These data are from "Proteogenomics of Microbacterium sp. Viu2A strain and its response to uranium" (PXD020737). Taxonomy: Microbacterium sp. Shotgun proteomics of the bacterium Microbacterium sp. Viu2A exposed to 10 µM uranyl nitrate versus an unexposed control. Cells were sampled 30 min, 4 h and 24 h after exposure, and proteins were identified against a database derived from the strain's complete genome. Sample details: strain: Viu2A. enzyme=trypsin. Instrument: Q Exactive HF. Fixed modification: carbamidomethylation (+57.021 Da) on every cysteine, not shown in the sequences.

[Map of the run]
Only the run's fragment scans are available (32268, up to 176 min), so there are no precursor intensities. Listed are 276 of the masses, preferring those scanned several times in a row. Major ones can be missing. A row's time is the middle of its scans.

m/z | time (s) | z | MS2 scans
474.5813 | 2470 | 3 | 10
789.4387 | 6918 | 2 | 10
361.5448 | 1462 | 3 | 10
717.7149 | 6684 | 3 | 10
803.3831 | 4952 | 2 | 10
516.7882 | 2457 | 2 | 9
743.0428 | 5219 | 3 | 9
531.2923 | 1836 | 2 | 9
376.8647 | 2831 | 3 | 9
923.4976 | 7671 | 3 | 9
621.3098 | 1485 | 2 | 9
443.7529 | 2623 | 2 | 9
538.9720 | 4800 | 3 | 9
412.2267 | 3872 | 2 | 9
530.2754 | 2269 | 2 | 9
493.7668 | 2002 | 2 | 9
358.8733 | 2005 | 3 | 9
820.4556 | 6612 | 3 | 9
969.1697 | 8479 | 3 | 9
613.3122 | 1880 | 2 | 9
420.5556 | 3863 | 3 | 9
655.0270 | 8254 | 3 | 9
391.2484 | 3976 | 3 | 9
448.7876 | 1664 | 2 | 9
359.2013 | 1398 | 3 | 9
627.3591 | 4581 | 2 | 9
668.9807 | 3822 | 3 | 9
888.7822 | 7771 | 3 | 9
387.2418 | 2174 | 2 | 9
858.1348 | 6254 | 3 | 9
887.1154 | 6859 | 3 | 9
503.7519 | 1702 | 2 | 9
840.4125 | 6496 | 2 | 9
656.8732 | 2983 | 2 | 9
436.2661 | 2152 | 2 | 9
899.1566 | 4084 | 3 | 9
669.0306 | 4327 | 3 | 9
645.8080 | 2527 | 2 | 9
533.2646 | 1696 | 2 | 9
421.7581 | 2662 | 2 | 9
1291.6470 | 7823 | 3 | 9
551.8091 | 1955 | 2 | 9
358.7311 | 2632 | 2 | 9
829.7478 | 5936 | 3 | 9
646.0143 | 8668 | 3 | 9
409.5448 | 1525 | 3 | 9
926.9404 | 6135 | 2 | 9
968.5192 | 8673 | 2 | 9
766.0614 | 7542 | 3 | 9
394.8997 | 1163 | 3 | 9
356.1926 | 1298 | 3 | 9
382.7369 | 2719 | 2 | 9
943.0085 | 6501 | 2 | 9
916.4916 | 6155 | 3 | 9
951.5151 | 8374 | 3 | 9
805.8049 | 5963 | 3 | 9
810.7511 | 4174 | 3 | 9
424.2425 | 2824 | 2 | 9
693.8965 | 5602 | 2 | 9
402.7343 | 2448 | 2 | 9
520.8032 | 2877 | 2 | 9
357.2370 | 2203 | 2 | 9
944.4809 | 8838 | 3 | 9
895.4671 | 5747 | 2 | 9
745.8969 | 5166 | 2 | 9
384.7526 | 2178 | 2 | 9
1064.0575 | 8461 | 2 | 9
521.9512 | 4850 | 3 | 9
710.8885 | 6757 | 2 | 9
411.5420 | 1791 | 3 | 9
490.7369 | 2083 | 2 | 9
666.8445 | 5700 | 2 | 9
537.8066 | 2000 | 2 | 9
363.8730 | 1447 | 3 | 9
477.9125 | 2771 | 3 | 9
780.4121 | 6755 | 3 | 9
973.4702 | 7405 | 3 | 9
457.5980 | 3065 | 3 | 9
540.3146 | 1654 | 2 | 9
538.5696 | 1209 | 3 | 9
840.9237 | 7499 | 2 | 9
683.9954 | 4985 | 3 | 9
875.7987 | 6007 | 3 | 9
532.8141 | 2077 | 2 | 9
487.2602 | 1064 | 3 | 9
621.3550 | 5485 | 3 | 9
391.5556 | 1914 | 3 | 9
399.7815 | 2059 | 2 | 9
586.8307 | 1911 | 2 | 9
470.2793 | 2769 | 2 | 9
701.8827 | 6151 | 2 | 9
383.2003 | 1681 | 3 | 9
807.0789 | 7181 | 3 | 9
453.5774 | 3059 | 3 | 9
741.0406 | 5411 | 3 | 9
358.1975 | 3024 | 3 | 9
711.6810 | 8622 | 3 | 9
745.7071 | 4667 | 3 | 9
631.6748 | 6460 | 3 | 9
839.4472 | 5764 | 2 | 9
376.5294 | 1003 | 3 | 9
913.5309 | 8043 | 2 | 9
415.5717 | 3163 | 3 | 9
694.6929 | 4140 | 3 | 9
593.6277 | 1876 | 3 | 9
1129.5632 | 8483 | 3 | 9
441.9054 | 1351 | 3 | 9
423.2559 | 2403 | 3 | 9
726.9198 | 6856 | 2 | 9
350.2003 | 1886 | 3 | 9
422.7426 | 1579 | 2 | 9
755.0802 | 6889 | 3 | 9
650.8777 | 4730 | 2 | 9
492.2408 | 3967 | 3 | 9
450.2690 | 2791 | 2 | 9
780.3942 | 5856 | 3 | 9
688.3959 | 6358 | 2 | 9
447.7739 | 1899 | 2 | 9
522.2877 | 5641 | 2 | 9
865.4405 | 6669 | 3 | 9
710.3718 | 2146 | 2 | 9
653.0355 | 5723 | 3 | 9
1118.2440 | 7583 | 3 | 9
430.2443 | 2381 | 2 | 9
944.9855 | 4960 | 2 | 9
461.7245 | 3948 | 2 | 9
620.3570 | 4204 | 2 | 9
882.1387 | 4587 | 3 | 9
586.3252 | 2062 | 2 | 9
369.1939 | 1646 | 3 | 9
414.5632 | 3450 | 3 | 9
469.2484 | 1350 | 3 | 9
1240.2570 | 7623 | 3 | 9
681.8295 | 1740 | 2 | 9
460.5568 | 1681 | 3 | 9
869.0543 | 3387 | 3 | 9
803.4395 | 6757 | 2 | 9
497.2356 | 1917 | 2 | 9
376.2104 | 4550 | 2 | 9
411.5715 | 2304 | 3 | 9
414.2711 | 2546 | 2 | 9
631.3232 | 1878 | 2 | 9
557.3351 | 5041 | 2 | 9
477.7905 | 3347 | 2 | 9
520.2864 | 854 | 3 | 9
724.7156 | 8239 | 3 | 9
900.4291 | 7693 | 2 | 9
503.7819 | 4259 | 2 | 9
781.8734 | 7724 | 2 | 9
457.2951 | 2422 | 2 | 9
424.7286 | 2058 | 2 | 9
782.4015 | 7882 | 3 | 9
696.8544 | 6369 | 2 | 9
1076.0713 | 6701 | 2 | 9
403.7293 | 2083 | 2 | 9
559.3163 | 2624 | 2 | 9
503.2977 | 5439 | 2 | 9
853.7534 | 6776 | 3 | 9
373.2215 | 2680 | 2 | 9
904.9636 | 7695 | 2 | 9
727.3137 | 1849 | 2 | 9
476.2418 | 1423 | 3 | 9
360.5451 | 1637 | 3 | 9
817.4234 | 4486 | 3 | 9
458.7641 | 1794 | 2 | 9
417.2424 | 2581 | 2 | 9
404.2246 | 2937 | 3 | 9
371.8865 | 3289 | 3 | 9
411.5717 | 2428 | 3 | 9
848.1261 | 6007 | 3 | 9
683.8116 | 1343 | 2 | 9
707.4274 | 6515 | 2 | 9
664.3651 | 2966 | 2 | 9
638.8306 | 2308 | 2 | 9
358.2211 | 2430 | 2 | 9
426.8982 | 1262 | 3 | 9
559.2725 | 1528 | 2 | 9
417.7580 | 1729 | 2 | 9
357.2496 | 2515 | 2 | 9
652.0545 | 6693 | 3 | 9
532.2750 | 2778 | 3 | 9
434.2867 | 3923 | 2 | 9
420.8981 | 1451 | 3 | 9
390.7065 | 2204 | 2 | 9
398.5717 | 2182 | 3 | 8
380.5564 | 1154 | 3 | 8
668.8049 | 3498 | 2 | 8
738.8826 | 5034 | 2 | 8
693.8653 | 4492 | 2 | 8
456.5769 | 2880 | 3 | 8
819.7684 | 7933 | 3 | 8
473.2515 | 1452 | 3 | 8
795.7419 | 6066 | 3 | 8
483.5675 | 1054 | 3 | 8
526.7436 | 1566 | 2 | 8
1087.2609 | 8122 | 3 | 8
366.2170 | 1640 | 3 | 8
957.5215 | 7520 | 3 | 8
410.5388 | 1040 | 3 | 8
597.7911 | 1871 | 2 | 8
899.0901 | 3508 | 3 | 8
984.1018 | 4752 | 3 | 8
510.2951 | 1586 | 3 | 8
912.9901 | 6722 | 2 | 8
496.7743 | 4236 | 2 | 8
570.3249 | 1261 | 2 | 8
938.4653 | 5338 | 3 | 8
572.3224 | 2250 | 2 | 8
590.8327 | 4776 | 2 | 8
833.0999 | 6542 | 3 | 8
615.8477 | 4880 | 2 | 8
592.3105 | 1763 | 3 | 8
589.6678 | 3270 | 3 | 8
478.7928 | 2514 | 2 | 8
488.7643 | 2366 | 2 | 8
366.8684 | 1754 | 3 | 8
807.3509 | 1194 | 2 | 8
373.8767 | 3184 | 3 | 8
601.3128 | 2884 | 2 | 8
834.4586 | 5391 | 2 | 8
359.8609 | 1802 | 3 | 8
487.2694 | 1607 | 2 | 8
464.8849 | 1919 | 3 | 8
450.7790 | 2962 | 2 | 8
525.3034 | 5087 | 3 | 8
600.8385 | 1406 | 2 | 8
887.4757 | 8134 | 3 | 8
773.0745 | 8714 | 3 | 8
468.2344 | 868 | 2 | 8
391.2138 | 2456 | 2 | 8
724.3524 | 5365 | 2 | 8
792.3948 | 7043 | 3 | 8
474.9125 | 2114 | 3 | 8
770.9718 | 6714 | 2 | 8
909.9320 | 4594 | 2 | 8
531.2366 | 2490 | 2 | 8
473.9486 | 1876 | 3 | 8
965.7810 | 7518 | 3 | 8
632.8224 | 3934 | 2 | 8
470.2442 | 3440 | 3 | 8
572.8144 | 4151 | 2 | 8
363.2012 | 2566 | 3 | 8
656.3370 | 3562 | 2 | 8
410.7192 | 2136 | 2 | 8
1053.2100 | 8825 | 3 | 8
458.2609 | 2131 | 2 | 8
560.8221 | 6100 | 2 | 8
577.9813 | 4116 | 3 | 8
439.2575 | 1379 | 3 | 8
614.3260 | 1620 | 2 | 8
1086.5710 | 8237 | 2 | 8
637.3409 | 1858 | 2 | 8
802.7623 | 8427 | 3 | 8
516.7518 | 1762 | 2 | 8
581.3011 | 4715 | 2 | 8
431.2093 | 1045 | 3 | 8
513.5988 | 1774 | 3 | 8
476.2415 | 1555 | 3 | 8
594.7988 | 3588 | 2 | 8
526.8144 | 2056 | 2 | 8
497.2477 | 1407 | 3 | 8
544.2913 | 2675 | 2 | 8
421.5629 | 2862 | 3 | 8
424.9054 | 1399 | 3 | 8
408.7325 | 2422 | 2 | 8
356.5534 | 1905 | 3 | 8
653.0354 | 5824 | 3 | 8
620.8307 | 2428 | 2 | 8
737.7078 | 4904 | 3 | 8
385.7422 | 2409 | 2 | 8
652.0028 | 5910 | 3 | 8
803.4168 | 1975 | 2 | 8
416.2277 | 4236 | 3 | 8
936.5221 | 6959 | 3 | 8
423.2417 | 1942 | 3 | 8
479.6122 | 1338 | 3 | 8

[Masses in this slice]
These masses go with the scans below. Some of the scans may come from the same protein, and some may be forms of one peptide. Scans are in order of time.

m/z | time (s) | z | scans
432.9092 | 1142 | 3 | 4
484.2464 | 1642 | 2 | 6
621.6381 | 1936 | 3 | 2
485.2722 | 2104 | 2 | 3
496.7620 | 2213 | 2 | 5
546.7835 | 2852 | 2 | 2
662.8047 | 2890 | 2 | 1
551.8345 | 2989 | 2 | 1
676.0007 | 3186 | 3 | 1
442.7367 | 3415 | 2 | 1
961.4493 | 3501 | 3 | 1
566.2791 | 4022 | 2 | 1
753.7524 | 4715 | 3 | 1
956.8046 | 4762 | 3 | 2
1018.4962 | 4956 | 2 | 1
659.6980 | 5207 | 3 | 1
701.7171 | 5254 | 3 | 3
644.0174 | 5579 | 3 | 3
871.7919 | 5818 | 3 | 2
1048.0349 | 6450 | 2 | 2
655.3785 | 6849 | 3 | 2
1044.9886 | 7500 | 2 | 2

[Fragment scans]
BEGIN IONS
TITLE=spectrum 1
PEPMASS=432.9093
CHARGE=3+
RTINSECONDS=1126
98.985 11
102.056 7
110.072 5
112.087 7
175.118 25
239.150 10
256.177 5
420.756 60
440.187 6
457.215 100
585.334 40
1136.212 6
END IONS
Labelled peaks: 102.056 is Imm-E | 112.087 is Imm-R-NH3 | 175.118 is y1 | 256.177 is int. VR | 420.756 is y7(2+) | 440.187 is b4-NH3 | 457.215 is b4 | 585.334 is y5
First choice: NRADVRPAIER
How sure: 0.90
Competing matches: none close
From: RimK family alpha-L-glutamate ligase (NMQ05_08345, A0ACD4BB04, Microbacterium maritypicum)

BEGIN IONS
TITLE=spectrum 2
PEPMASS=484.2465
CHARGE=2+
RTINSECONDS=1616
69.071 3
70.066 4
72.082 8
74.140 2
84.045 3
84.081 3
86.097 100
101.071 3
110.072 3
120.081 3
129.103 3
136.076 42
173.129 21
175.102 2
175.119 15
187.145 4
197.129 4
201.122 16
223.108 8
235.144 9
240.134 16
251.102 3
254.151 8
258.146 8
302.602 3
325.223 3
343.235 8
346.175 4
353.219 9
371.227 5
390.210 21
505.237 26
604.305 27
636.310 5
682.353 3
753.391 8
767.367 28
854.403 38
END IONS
Labelled peaks: 72.082 is Imm-V | 84.045 is Imm-Q-NH3 | 86.097 is Imm-L/I | 101.071 is Imm-Q | 136.076 is Imm-Y | 173.129 is a2 | 175.119 is y1 | 201.122 is b2 | 223.108 is int. SY-CO | 251.102 is int. SY | 346.175 is b3-H2O | 390.210 is y3 | 505.237 is y4 | 604.305 is y5 | 767.367 is y6 | 854.403 is y7
First choice: ISYVDQSR
How sure: 0.99
Competing matches: none close
From: Energy-dependent translational throttle protein EttA (ettA, A0ACD4B1E5, Microbacterium maritypicum)

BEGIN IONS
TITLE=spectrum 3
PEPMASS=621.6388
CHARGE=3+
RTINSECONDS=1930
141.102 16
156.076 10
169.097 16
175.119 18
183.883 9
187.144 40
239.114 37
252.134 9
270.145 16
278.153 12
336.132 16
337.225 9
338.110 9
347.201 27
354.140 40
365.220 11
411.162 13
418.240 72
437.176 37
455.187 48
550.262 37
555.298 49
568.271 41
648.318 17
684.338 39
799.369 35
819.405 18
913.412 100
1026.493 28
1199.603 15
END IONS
Labelled peaks: 141.102 is int. PA-CO | 169.097 is int. PA | 175.119 is y1 | 239.114 is int. HT | 252.134 is int. PAT-H2O | 270.145 is int. PAT | 278.153 is y5(2+) | 336.132 is b3-H2O | 347.201 is y3 | 354.140 is b3 | 418.240 is y4 | 437.176 is b4-H2O | 455.187 is b4 | 550.262 is b5-H2O | 555.298 is y5 | 568.271 is b5 | 648.318 is y12(2+) | 684.338 is y6 | 799.369 is y7 | 819.405 is b8-H2O | 913.412 is y8 | 1026.493 is y9
First choice: TDHTLPATINDEHATAR
How sure: 0.99
Competing matches: none close
From: Amidohydrolase (NMQ05_01775, A0ACD4B6Y9, Microbacterium maritypicum)

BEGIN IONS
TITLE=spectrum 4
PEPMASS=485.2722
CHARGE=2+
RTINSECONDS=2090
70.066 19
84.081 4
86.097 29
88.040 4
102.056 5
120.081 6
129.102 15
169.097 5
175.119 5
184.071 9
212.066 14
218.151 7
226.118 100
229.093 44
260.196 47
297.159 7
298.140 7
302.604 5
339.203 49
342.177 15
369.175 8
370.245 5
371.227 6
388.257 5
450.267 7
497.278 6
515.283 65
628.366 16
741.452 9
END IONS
Labelled peaks: 70.066 is Imm-P | 84.081 is Imm-K-NH3 | 86.097 is Imm-L/I | 102.056 is Imm-E | 129.102 is y1-H2O | 169.097 is int. PA | 212.066 is b2-NH3 | 218.151 is y2 | 229.093 is b2 | 298.140 is int. PAE | 342.177 is b3 | 369.175 is int. PAEA | 371.227 is y7(2+) | 497.278 is y5-H2O | 515.283 is y5 | 628.366 is y6 | 741.452 is y7
First choice: NNIIPAEAK
How sure: 0.99
Competing matches: none close
From: Amidohydrolase (NMQ05_01775, A0ACD4B6Y9, Microbacterium maritypicum)

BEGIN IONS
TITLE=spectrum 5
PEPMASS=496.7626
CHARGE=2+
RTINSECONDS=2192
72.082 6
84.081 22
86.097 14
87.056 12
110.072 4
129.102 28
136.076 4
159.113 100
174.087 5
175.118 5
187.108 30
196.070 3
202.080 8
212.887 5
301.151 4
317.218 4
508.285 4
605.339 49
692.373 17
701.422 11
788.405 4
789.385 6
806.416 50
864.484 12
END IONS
Labelled peaks: 72.082 is Imm-V | 86.097 is Imm-L/I | 87.056 is Imm-N | 136.076 is Imm-Y | 159.113 is a2 | 174.087 is int. NS-CO | 175.118 is y1 | 187.108 is b2 | 202.080 is int. NS | 301.151 is b3 | 508.285 is y4 | 605.339 is y5 | 692.373 is y6 | 788.405 is y7-H2O | 789.385 is y7-NH3 | 806.416 is y7
First choice: SVNSPYLGR
How sure: 0.99
Competing matches: none close
From: Dihydroorotase (pyrC, A0AAD3X5H9, Microbacterium maritypicum)

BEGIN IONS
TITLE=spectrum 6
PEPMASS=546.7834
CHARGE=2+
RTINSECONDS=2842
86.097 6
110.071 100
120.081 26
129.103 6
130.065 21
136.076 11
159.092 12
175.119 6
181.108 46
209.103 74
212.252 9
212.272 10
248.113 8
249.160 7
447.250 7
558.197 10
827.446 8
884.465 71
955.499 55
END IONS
Labelled peaks: 86.097 is Imm-L/I | 110.071 is Imm-H | 120.081 is Imm-F | 136.076 is Imm-Y | 175.119 is y1 | 181.108 is a2 | 209.103 is b2 | 248.113 is b3-H2O | 827.446 is y7 | 884.465 is y8 | 955.499 is y9
First choice: HAGFAYTLGR
How sure: 0.90
Competing matches: none close
From: 1-acyl-sn-glycerol-3-phosphate acyltransferase (NMQ05_10675, A0ACD4B290, Microbacterium maritypicum)

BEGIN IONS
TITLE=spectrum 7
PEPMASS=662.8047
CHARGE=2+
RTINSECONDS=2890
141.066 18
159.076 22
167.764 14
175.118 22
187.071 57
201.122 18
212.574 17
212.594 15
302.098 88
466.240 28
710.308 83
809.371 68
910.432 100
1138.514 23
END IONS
Labelled peaks: 159.076 is a2 | 175.118 is y1 | 187.071 is b2 | 201.122 is int. TV | 302.098 is b3 | 466.240 is y3 | 710.308 is y5 | 809.371 is y6 | 910.432 is y7
First choice: GEDLTVEDYQR
How sure: 0.99
Competing matches: none close
From: Ribosomal RNA small subunit methyltransferase A (rsmA, A0AAJ5SHP2, Microbacterium maritypicum)

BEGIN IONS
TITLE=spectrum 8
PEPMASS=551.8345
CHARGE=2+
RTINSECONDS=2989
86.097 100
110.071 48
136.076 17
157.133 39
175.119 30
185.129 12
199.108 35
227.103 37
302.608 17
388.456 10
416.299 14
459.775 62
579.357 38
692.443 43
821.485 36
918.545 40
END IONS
Labelled peaks: 86.097 is Imm-L/I | 136.076 is Imm-Y | 157.133 is a2 | 175.119 is y1 | 185.129 is b2 | 199.108 is int. PE-CO | 227.103 is int. PE | 416.299 is y3 | 459.775 is y7(2+) | 579.357 is y4 | 692.443 is y5 | 821.485 is y6 | 918.545 is y7
First choice: IAPELYLKR
How sure: 0.99
Competing matches: none close
From: Lysine--tRNA ligase (lysS, A0ACD4B866, Microbacterium maritypicum)

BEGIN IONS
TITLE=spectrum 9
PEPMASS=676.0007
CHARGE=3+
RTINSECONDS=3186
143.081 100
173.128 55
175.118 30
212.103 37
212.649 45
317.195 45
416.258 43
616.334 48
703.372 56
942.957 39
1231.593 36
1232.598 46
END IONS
Labelled peaks: 143.081 is b2 | 175.118 is y1 | 212.103 is b3-H2O | 317.195 is y3 | 416.258 is y4 | 616.334 is y6 | 703.372 is y7 | 1231.593 is y12 | 1232.598 is y12 M+1
First choice: AASLTVDHGLQDDSAEVAAR
How sure: 0.90
Competing matches: none close
From: tRNA(Ile)-lysidine synthase (tilS, A0AAD3ZXS8, Microbacterium maritypicum)

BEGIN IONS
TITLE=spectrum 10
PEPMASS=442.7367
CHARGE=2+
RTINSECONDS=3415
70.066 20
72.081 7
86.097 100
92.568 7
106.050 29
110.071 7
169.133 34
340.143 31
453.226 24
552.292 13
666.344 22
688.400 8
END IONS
Labelled peaks: 72.081 is Imm-V | 86.097 is Imm-L/I | 106.050 is y1 | 110.071 is Imm-H | 340.143 is b3 | 453.226 is b4 | 552.292 is b5 | 666.344 is b6
First choice: AMHLVNIS
How sure: 0.99
Competing matches: none close
From: NAD(P)H-quinone dehydrogenase (F6W70_15255, A0AAD3ZYS6, Microbacterium maritypicum)

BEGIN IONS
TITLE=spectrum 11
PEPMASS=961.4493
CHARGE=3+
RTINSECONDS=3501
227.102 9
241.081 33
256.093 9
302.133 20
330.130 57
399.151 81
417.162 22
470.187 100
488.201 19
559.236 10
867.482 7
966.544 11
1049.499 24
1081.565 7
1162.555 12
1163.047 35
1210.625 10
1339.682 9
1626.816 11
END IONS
Labelled peaks: 227.102 is int. PE | 241.081 is b2-H2O | 302.133 is a3 | 330.130 is b3 | 399.151 is b4-H2O | 417.162 is b4 | 470.187 is b5-H2O | 488.201 is b5 | 559.236 is b6 | 867.482 is y7 | 966.544 is y8 | 1049.499 is y19(2+) | 1081.565 is y9 | 1162.555 is y21(2+) | 1210.625 is y10 | 1339.682 is y11 | 1626.816 is y14
First choice: [Acetyl]-TDASAAPEPASTDSSLEEDVHEQKAVR
How sure: 0.90
Competing matches: none close
From: Lysine--tRNA ligase (lysS, A0ACD4B866, Microbacterium maritypicum)

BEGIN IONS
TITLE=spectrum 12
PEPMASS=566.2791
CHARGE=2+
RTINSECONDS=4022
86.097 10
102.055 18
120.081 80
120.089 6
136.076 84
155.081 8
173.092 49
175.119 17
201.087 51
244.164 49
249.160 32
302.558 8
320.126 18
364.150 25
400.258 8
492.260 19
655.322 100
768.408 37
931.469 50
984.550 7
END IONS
Labelled peaks: 86.097 is Imm-L/I | 102.055 is Imm-E | 136.076 is Imm-Y | 173.092 is a2 | 175.119 is y1 | 201.087 is b2 | 364.150 is b3 | 492.260 is y4 | 655.322 is y5 | 768.408 is y6 | 931.469 is y7
First choice: AEYIYSMVR
How sure: 0.99
Competing matches: none close
From: Energy-dependent translational throttle protein EttA (ettA, A0ACD4B1E5, Microbacterium maritypicum)

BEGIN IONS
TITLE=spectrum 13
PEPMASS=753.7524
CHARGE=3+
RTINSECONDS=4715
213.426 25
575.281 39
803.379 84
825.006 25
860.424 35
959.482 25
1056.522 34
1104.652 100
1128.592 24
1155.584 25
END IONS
Labelled peaks: 803.379 is b9 | 1056.522 is b12 | 1104.652 is y10 | 1155.584 is b13
First choice: RADAGGGAFPVGVPVTHTIPALR
How sure: 0.60
Competing matches: none close
From: Lysine--tRNA ligase (lysS, A0ACD4B866, Microbacterium maritypicum), if the peptide is right

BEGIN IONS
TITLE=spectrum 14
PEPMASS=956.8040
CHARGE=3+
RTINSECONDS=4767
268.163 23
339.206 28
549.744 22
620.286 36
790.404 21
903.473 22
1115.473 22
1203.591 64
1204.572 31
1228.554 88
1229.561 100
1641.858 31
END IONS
Labelled peaks: 268.163 is int. PAV | 620.286 is y6 | 790.404 is y8 | 903.473 is y9 | 1115.473 is b11 | 1203.591 is y12 | 1228.554 is b12 | 1229.561 is b12 M+1
First choice: RGDADAAENQSLPAVAVGDQLAVSDAEAK
How sure: 0.60
Competing matches: none close
From: DNA topoisomerase 1 (topA_1, A0A4Y4B4J7, Microbacterium maritypicum), if the peptide is right

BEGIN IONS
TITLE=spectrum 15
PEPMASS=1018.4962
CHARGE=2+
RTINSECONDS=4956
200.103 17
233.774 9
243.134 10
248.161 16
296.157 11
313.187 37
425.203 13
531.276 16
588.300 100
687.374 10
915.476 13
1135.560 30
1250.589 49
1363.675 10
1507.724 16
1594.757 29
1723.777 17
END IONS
Labelled peaks: 200.103 is b2 | 243.134 is int. LE | 248.161 is y2 | 296.157 is b3-NH3 | 313.187 is b3 | 425.203 is b4-NH3 | 531.276 is y5 | 588.300 is y6 | 915.476 is y9 | 1135.560 is y11 | 1250.589 is y12 | 1363.675 is y13 | 1507.724 is y15 | 1594.757 is y16
First choice: QALESGSIDGYDLVGPADTK
How sure: 0.99
Competing matches: none close
From: ABC transporter substrate-binding protein (NMQ05_03915, A0ACD4B8U1, Microbacterium maritypicum)

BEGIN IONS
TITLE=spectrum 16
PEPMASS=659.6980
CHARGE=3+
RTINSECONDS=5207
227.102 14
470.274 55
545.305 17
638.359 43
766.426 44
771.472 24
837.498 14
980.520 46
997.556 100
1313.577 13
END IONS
Labelled peaks: 227.102 is int. EP | 470.274 is b4 | 545.305 is y4 | 638.359 is b6 | 766.426 is b7 | 771.472 is y6 | 980.520 is b9 | 997.556 is y8
First choice: RLAEPAQVDPELLEQLR
How sure: 0.90
Competing matches: none close
From: DtxR family transcriptional regulator (F6W70_04060, A0A4Y4B1N6, Microbacterium maritypicum)

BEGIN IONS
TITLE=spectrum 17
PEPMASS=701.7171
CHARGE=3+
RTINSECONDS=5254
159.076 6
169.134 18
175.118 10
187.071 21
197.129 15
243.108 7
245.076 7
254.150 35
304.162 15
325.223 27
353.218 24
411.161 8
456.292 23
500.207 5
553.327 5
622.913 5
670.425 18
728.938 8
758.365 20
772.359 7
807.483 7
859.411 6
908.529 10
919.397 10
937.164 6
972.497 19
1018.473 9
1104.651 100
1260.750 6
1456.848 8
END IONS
Labelled peaks: 159.076 is a2 | 169.134 is int. PV-CO | 175.118 is y1 | 187.071 is b2 | 197.129 is int. PV | 243.108 is int. AGGG | 254.150 is int. PVG | 353.218 is int. PVGV | 411.161 is b6-H2O | 456.292 is y4 | 500.207 is b7 | 670.425 is y6 | 728.938 is y14(2+) | 807.483 is y7 | 908.529 is y8 | 1104.651 is y10 | 1260.750 is y12 | 1456.848 is y14
First choice: ADAGGGAFPVGVPVTHTIPALR
How sure: 0.90
Competing matches: none close
From: Lysine--tRNA ligase (lysS, A0ACD4B866, Microbacterium maritypicum)
Looks chimeric with: THQYELM[Oxidation]VILTPEIDER, 3+, precursor 701.69. Ions: 304.162 is y2 | 758.365 is y6 | 772.359 is b6 | 859.411 is y7 | 919.397 is b7 | 972.497 is y8

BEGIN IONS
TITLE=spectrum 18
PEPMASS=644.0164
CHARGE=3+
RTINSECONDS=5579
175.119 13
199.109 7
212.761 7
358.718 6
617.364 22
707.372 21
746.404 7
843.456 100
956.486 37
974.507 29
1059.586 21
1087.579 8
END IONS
Labelled peaks: 175.119 is y1 | 617.364 is y5 | 746.404 is y6 | 843.456 is y7 | 956.486 is b10-H2O | 974.507 is b10 | 1087.579 is b11
First choice: GIGRPSTFASIPETILDR
How sure: 0.90
Competing matches: none close
From: DNA topoisomerase 1 (topA_1, A0A4Y4B4J7, Microbacterium maritypicum)

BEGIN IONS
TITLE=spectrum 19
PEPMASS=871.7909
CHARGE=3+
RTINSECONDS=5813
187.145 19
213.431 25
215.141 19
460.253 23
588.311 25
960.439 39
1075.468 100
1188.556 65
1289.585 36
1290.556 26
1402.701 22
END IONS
Labelled peaks: 187.145 is int. LT-CO | 215.141 is int. LT | 460.253 is y4 | 588.311 is y5 | 960.439 is y8 | 1075.468 is y9 | 1188.556 is y10
First choice: VALDAGKPVGFGVLTLDDEQQGLDR
How sure: 0.90
Competing matches: none close
From: 6,7-dimethyl-8-ribityllumazine synthase (ribH, A0AAD3X453, Microbacterium maritypicum)

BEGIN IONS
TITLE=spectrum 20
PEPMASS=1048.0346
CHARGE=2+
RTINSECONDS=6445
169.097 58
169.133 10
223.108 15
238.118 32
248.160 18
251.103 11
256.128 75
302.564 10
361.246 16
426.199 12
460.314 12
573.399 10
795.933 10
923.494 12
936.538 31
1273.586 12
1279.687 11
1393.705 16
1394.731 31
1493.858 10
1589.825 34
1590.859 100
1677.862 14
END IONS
Labelled peaks: 223.108 is a2 | 238.118 is int. PAS-H2O | 248.160 is y2 | 251.103 is b2 | 256.128 is int. PAS | 361.246 is y3 | 426.199 is int. PVND | 460.314 is y4 | 573.399 is y5 | 936.538 is y8 | 1279.687 is y11 | 1393.705 is y12 | 1589.825 is y14
First choice: SYPASPVNDEVFTDIVLTK
How sure: 0.99
Competing matches: none close
From: ABC transporter substrate-binding protein (NMQ05_03915, A0ACD4B8U1, Microbacterium maritypicum)

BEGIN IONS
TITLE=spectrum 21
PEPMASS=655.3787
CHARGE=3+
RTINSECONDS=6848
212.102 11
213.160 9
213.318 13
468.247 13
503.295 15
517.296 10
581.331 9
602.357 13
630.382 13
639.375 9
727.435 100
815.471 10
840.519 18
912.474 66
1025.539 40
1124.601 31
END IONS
Labelled peaks: 213.160 is int. IV | 468.247 is int. PLEQ | 517.296 is y4 | 581.331 is int. PLEQI | 630.382 is y5 | 727.435 is y6 | 840.519 is y7 | 1025.539 is b10 | 1124.601 is b11
First choice: TAVFHALGDIVIPLEQIK
How sure: 0.90
Competing matches: none close
From: NAD(P)H-quinone dehydrogenase (F6W70_15255, A0AAD3ZYS6, Microbacterium maritypicum)

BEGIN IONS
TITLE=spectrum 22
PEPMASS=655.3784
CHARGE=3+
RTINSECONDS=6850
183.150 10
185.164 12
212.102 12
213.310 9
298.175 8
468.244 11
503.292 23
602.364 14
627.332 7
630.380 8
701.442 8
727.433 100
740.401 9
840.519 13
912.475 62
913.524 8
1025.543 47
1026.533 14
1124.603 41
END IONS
The same precursor as scan 21 and at about the same time. Recurring here: that scan's b10, b11, y5, y6 and y7.
Labelled peaks: 468.244 is int. PLEQ | 627.332 is b6 | 630.380 is y5 | 727.433 is y6 | 740.401 is b7 | 840.519 is y7 | 912.475 is b9 | 1025.543 is b10 | 1124.603 is b11
First choice: TAVFHALGDIVIPLEQIK
How sure: 0.90
Competing matches: none close
From: NAD(P)H-quinone dehydrogenase (F6W70_15255, A0AAD3ZYS6, Microbacterium maritypicum)

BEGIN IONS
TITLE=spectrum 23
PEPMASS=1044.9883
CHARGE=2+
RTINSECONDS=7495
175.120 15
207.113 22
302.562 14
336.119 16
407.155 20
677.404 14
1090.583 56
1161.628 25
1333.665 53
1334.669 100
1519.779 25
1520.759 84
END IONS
Labelled peaks: 175.120 is y1 | 207.113 is a2 | 336.119 is int. YDG | 407.155 is b4 | 677.404 is y5 | 1090.583 is y9 | 1161.628 is y10 | 1333.665 is y12 | 1519.779 is y13
First choice: AYDGYWGDAGQIDEIIFR
How sure: 0.90
Competing matches: none close
From: ABC transporter substrate-binding protein (NMQ05_03915, A0ACD4B8U1, Microbacterium maritypicum)

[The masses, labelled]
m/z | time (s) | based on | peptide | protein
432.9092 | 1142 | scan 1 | NRADVRPAIER | RimK family alpha-L-glutamate ligase (A0ACD4BB04)
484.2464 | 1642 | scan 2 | ISYVDQSR | ettA
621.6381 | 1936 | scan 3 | TDHTLPATINDEHATAR | Amidohydrolase (A0ACD4B6Y9)
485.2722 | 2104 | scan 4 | NNIIPAEAK | Amidohydrolase (A0ACD4B6Y9)
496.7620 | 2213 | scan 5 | SVNSPYLGR | pyrC
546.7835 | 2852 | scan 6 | HAGFAYTLGR | 1-acyl-sn-glycerol-3-phosphate acyltransferase (A0ACD4B290)
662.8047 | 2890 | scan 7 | GEDLTVEDYQR | rsmA
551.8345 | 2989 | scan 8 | IAPELYLKR | lysS
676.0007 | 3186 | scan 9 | AASLTVDHGLQDDSAEVAAR | tilS
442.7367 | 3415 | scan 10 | AMHLVNIS | NAD(P)H-quinone dehydrogenase (A0AAD3ZYS6)
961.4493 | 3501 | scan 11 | [Acetyl]-TDASAAPEPASTDSSLEEDVHEQKAVR | lysS
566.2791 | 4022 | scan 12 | AEYIYSMVR | ettA
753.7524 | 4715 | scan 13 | RADAGGGAFPVGVPVTHTIPALR (uncertain) | lysS, if the peptide is right
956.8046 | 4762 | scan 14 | RGDADAAENQSLPAVAVGDQLAVSDAEAK (uncertain) | DNA topoisomerase 1 (A0A4Y4B4J7), if the peptide is right
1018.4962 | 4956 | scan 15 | QALESGSIDGYDLVGPADTK | ABC transporter substrate-binding protein (A0ACD4B8U1)
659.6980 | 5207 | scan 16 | RLAEPAQVDPELLEQLR | DtxR family transcriptional regulator (A0A4Y4B1N6)
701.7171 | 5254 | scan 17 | ADAGGGAFPVGVPVTHTIPALR | lysS
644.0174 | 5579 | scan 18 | GIGRPSTFASIPETILDR | DNA topoisomerase 1 (A0A4Y4B4J7)
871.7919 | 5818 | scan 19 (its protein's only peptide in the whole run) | VALDAGKPVGFGVLTLDDEQQGLDR | ribH (rests on one peptide)
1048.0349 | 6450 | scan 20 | SYPASPVNDEVFTDIVLTK | ABC transporter substrate-binding protein (A0ACD4B8U1)
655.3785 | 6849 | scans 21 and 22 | TAVFHALGDIVIPLEQIK | NAD(P)H-quinone dehydrogenase (A0AAD3ZYS6)
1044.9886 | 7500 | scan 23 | AYDGYWGDAGQIDEIIFR | ABC transporter substrate-binding protein (A0ACD4B8U1)

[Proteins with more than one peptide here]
- Scans 2 and 12: 2 peptides of Energy-dependent translational throttle protein EttA (ettA, A0ACD4B1E5, Microbacterium maritypicum). These scans cover residues 2-10 and 387-394 of its 559 residues.
- Scans 3 and 4: 2 peptides of Amidohydrolase (NMQ05_01775, A0ACD4B6Y9, Microbacterium maritypicum). These scans cover residues 244-252 and 293-309 of its 404 residues.
- Scans 8, 11 and 17: 3 peptides of Lysine--tRNA ligase (lysS, A0ACD4B866, Microbacterium maritypicum). These scans cover residues 2-28, 40-61 and 247-255 of its 510 residues. Scan 13 may belong here too.
- Scans 10, 21 and 22: 2 peptides of NAD(P)H-quinone dehydrogenase (F6W70_15255, A0AAD3ZYS6, Microbacterium maritypicum). These scans cover residues 346-363 and 475-482 of its 482 residues.
- Scans 15, 20 and 23: 3 peptides of ABC transporter substrate-binding protein (NMQ05_03915, A0ACD4B8U1, Microbacterium maritypicum). These scans cover residues 251-268, 278-297 and 539-557 of its 557 residues.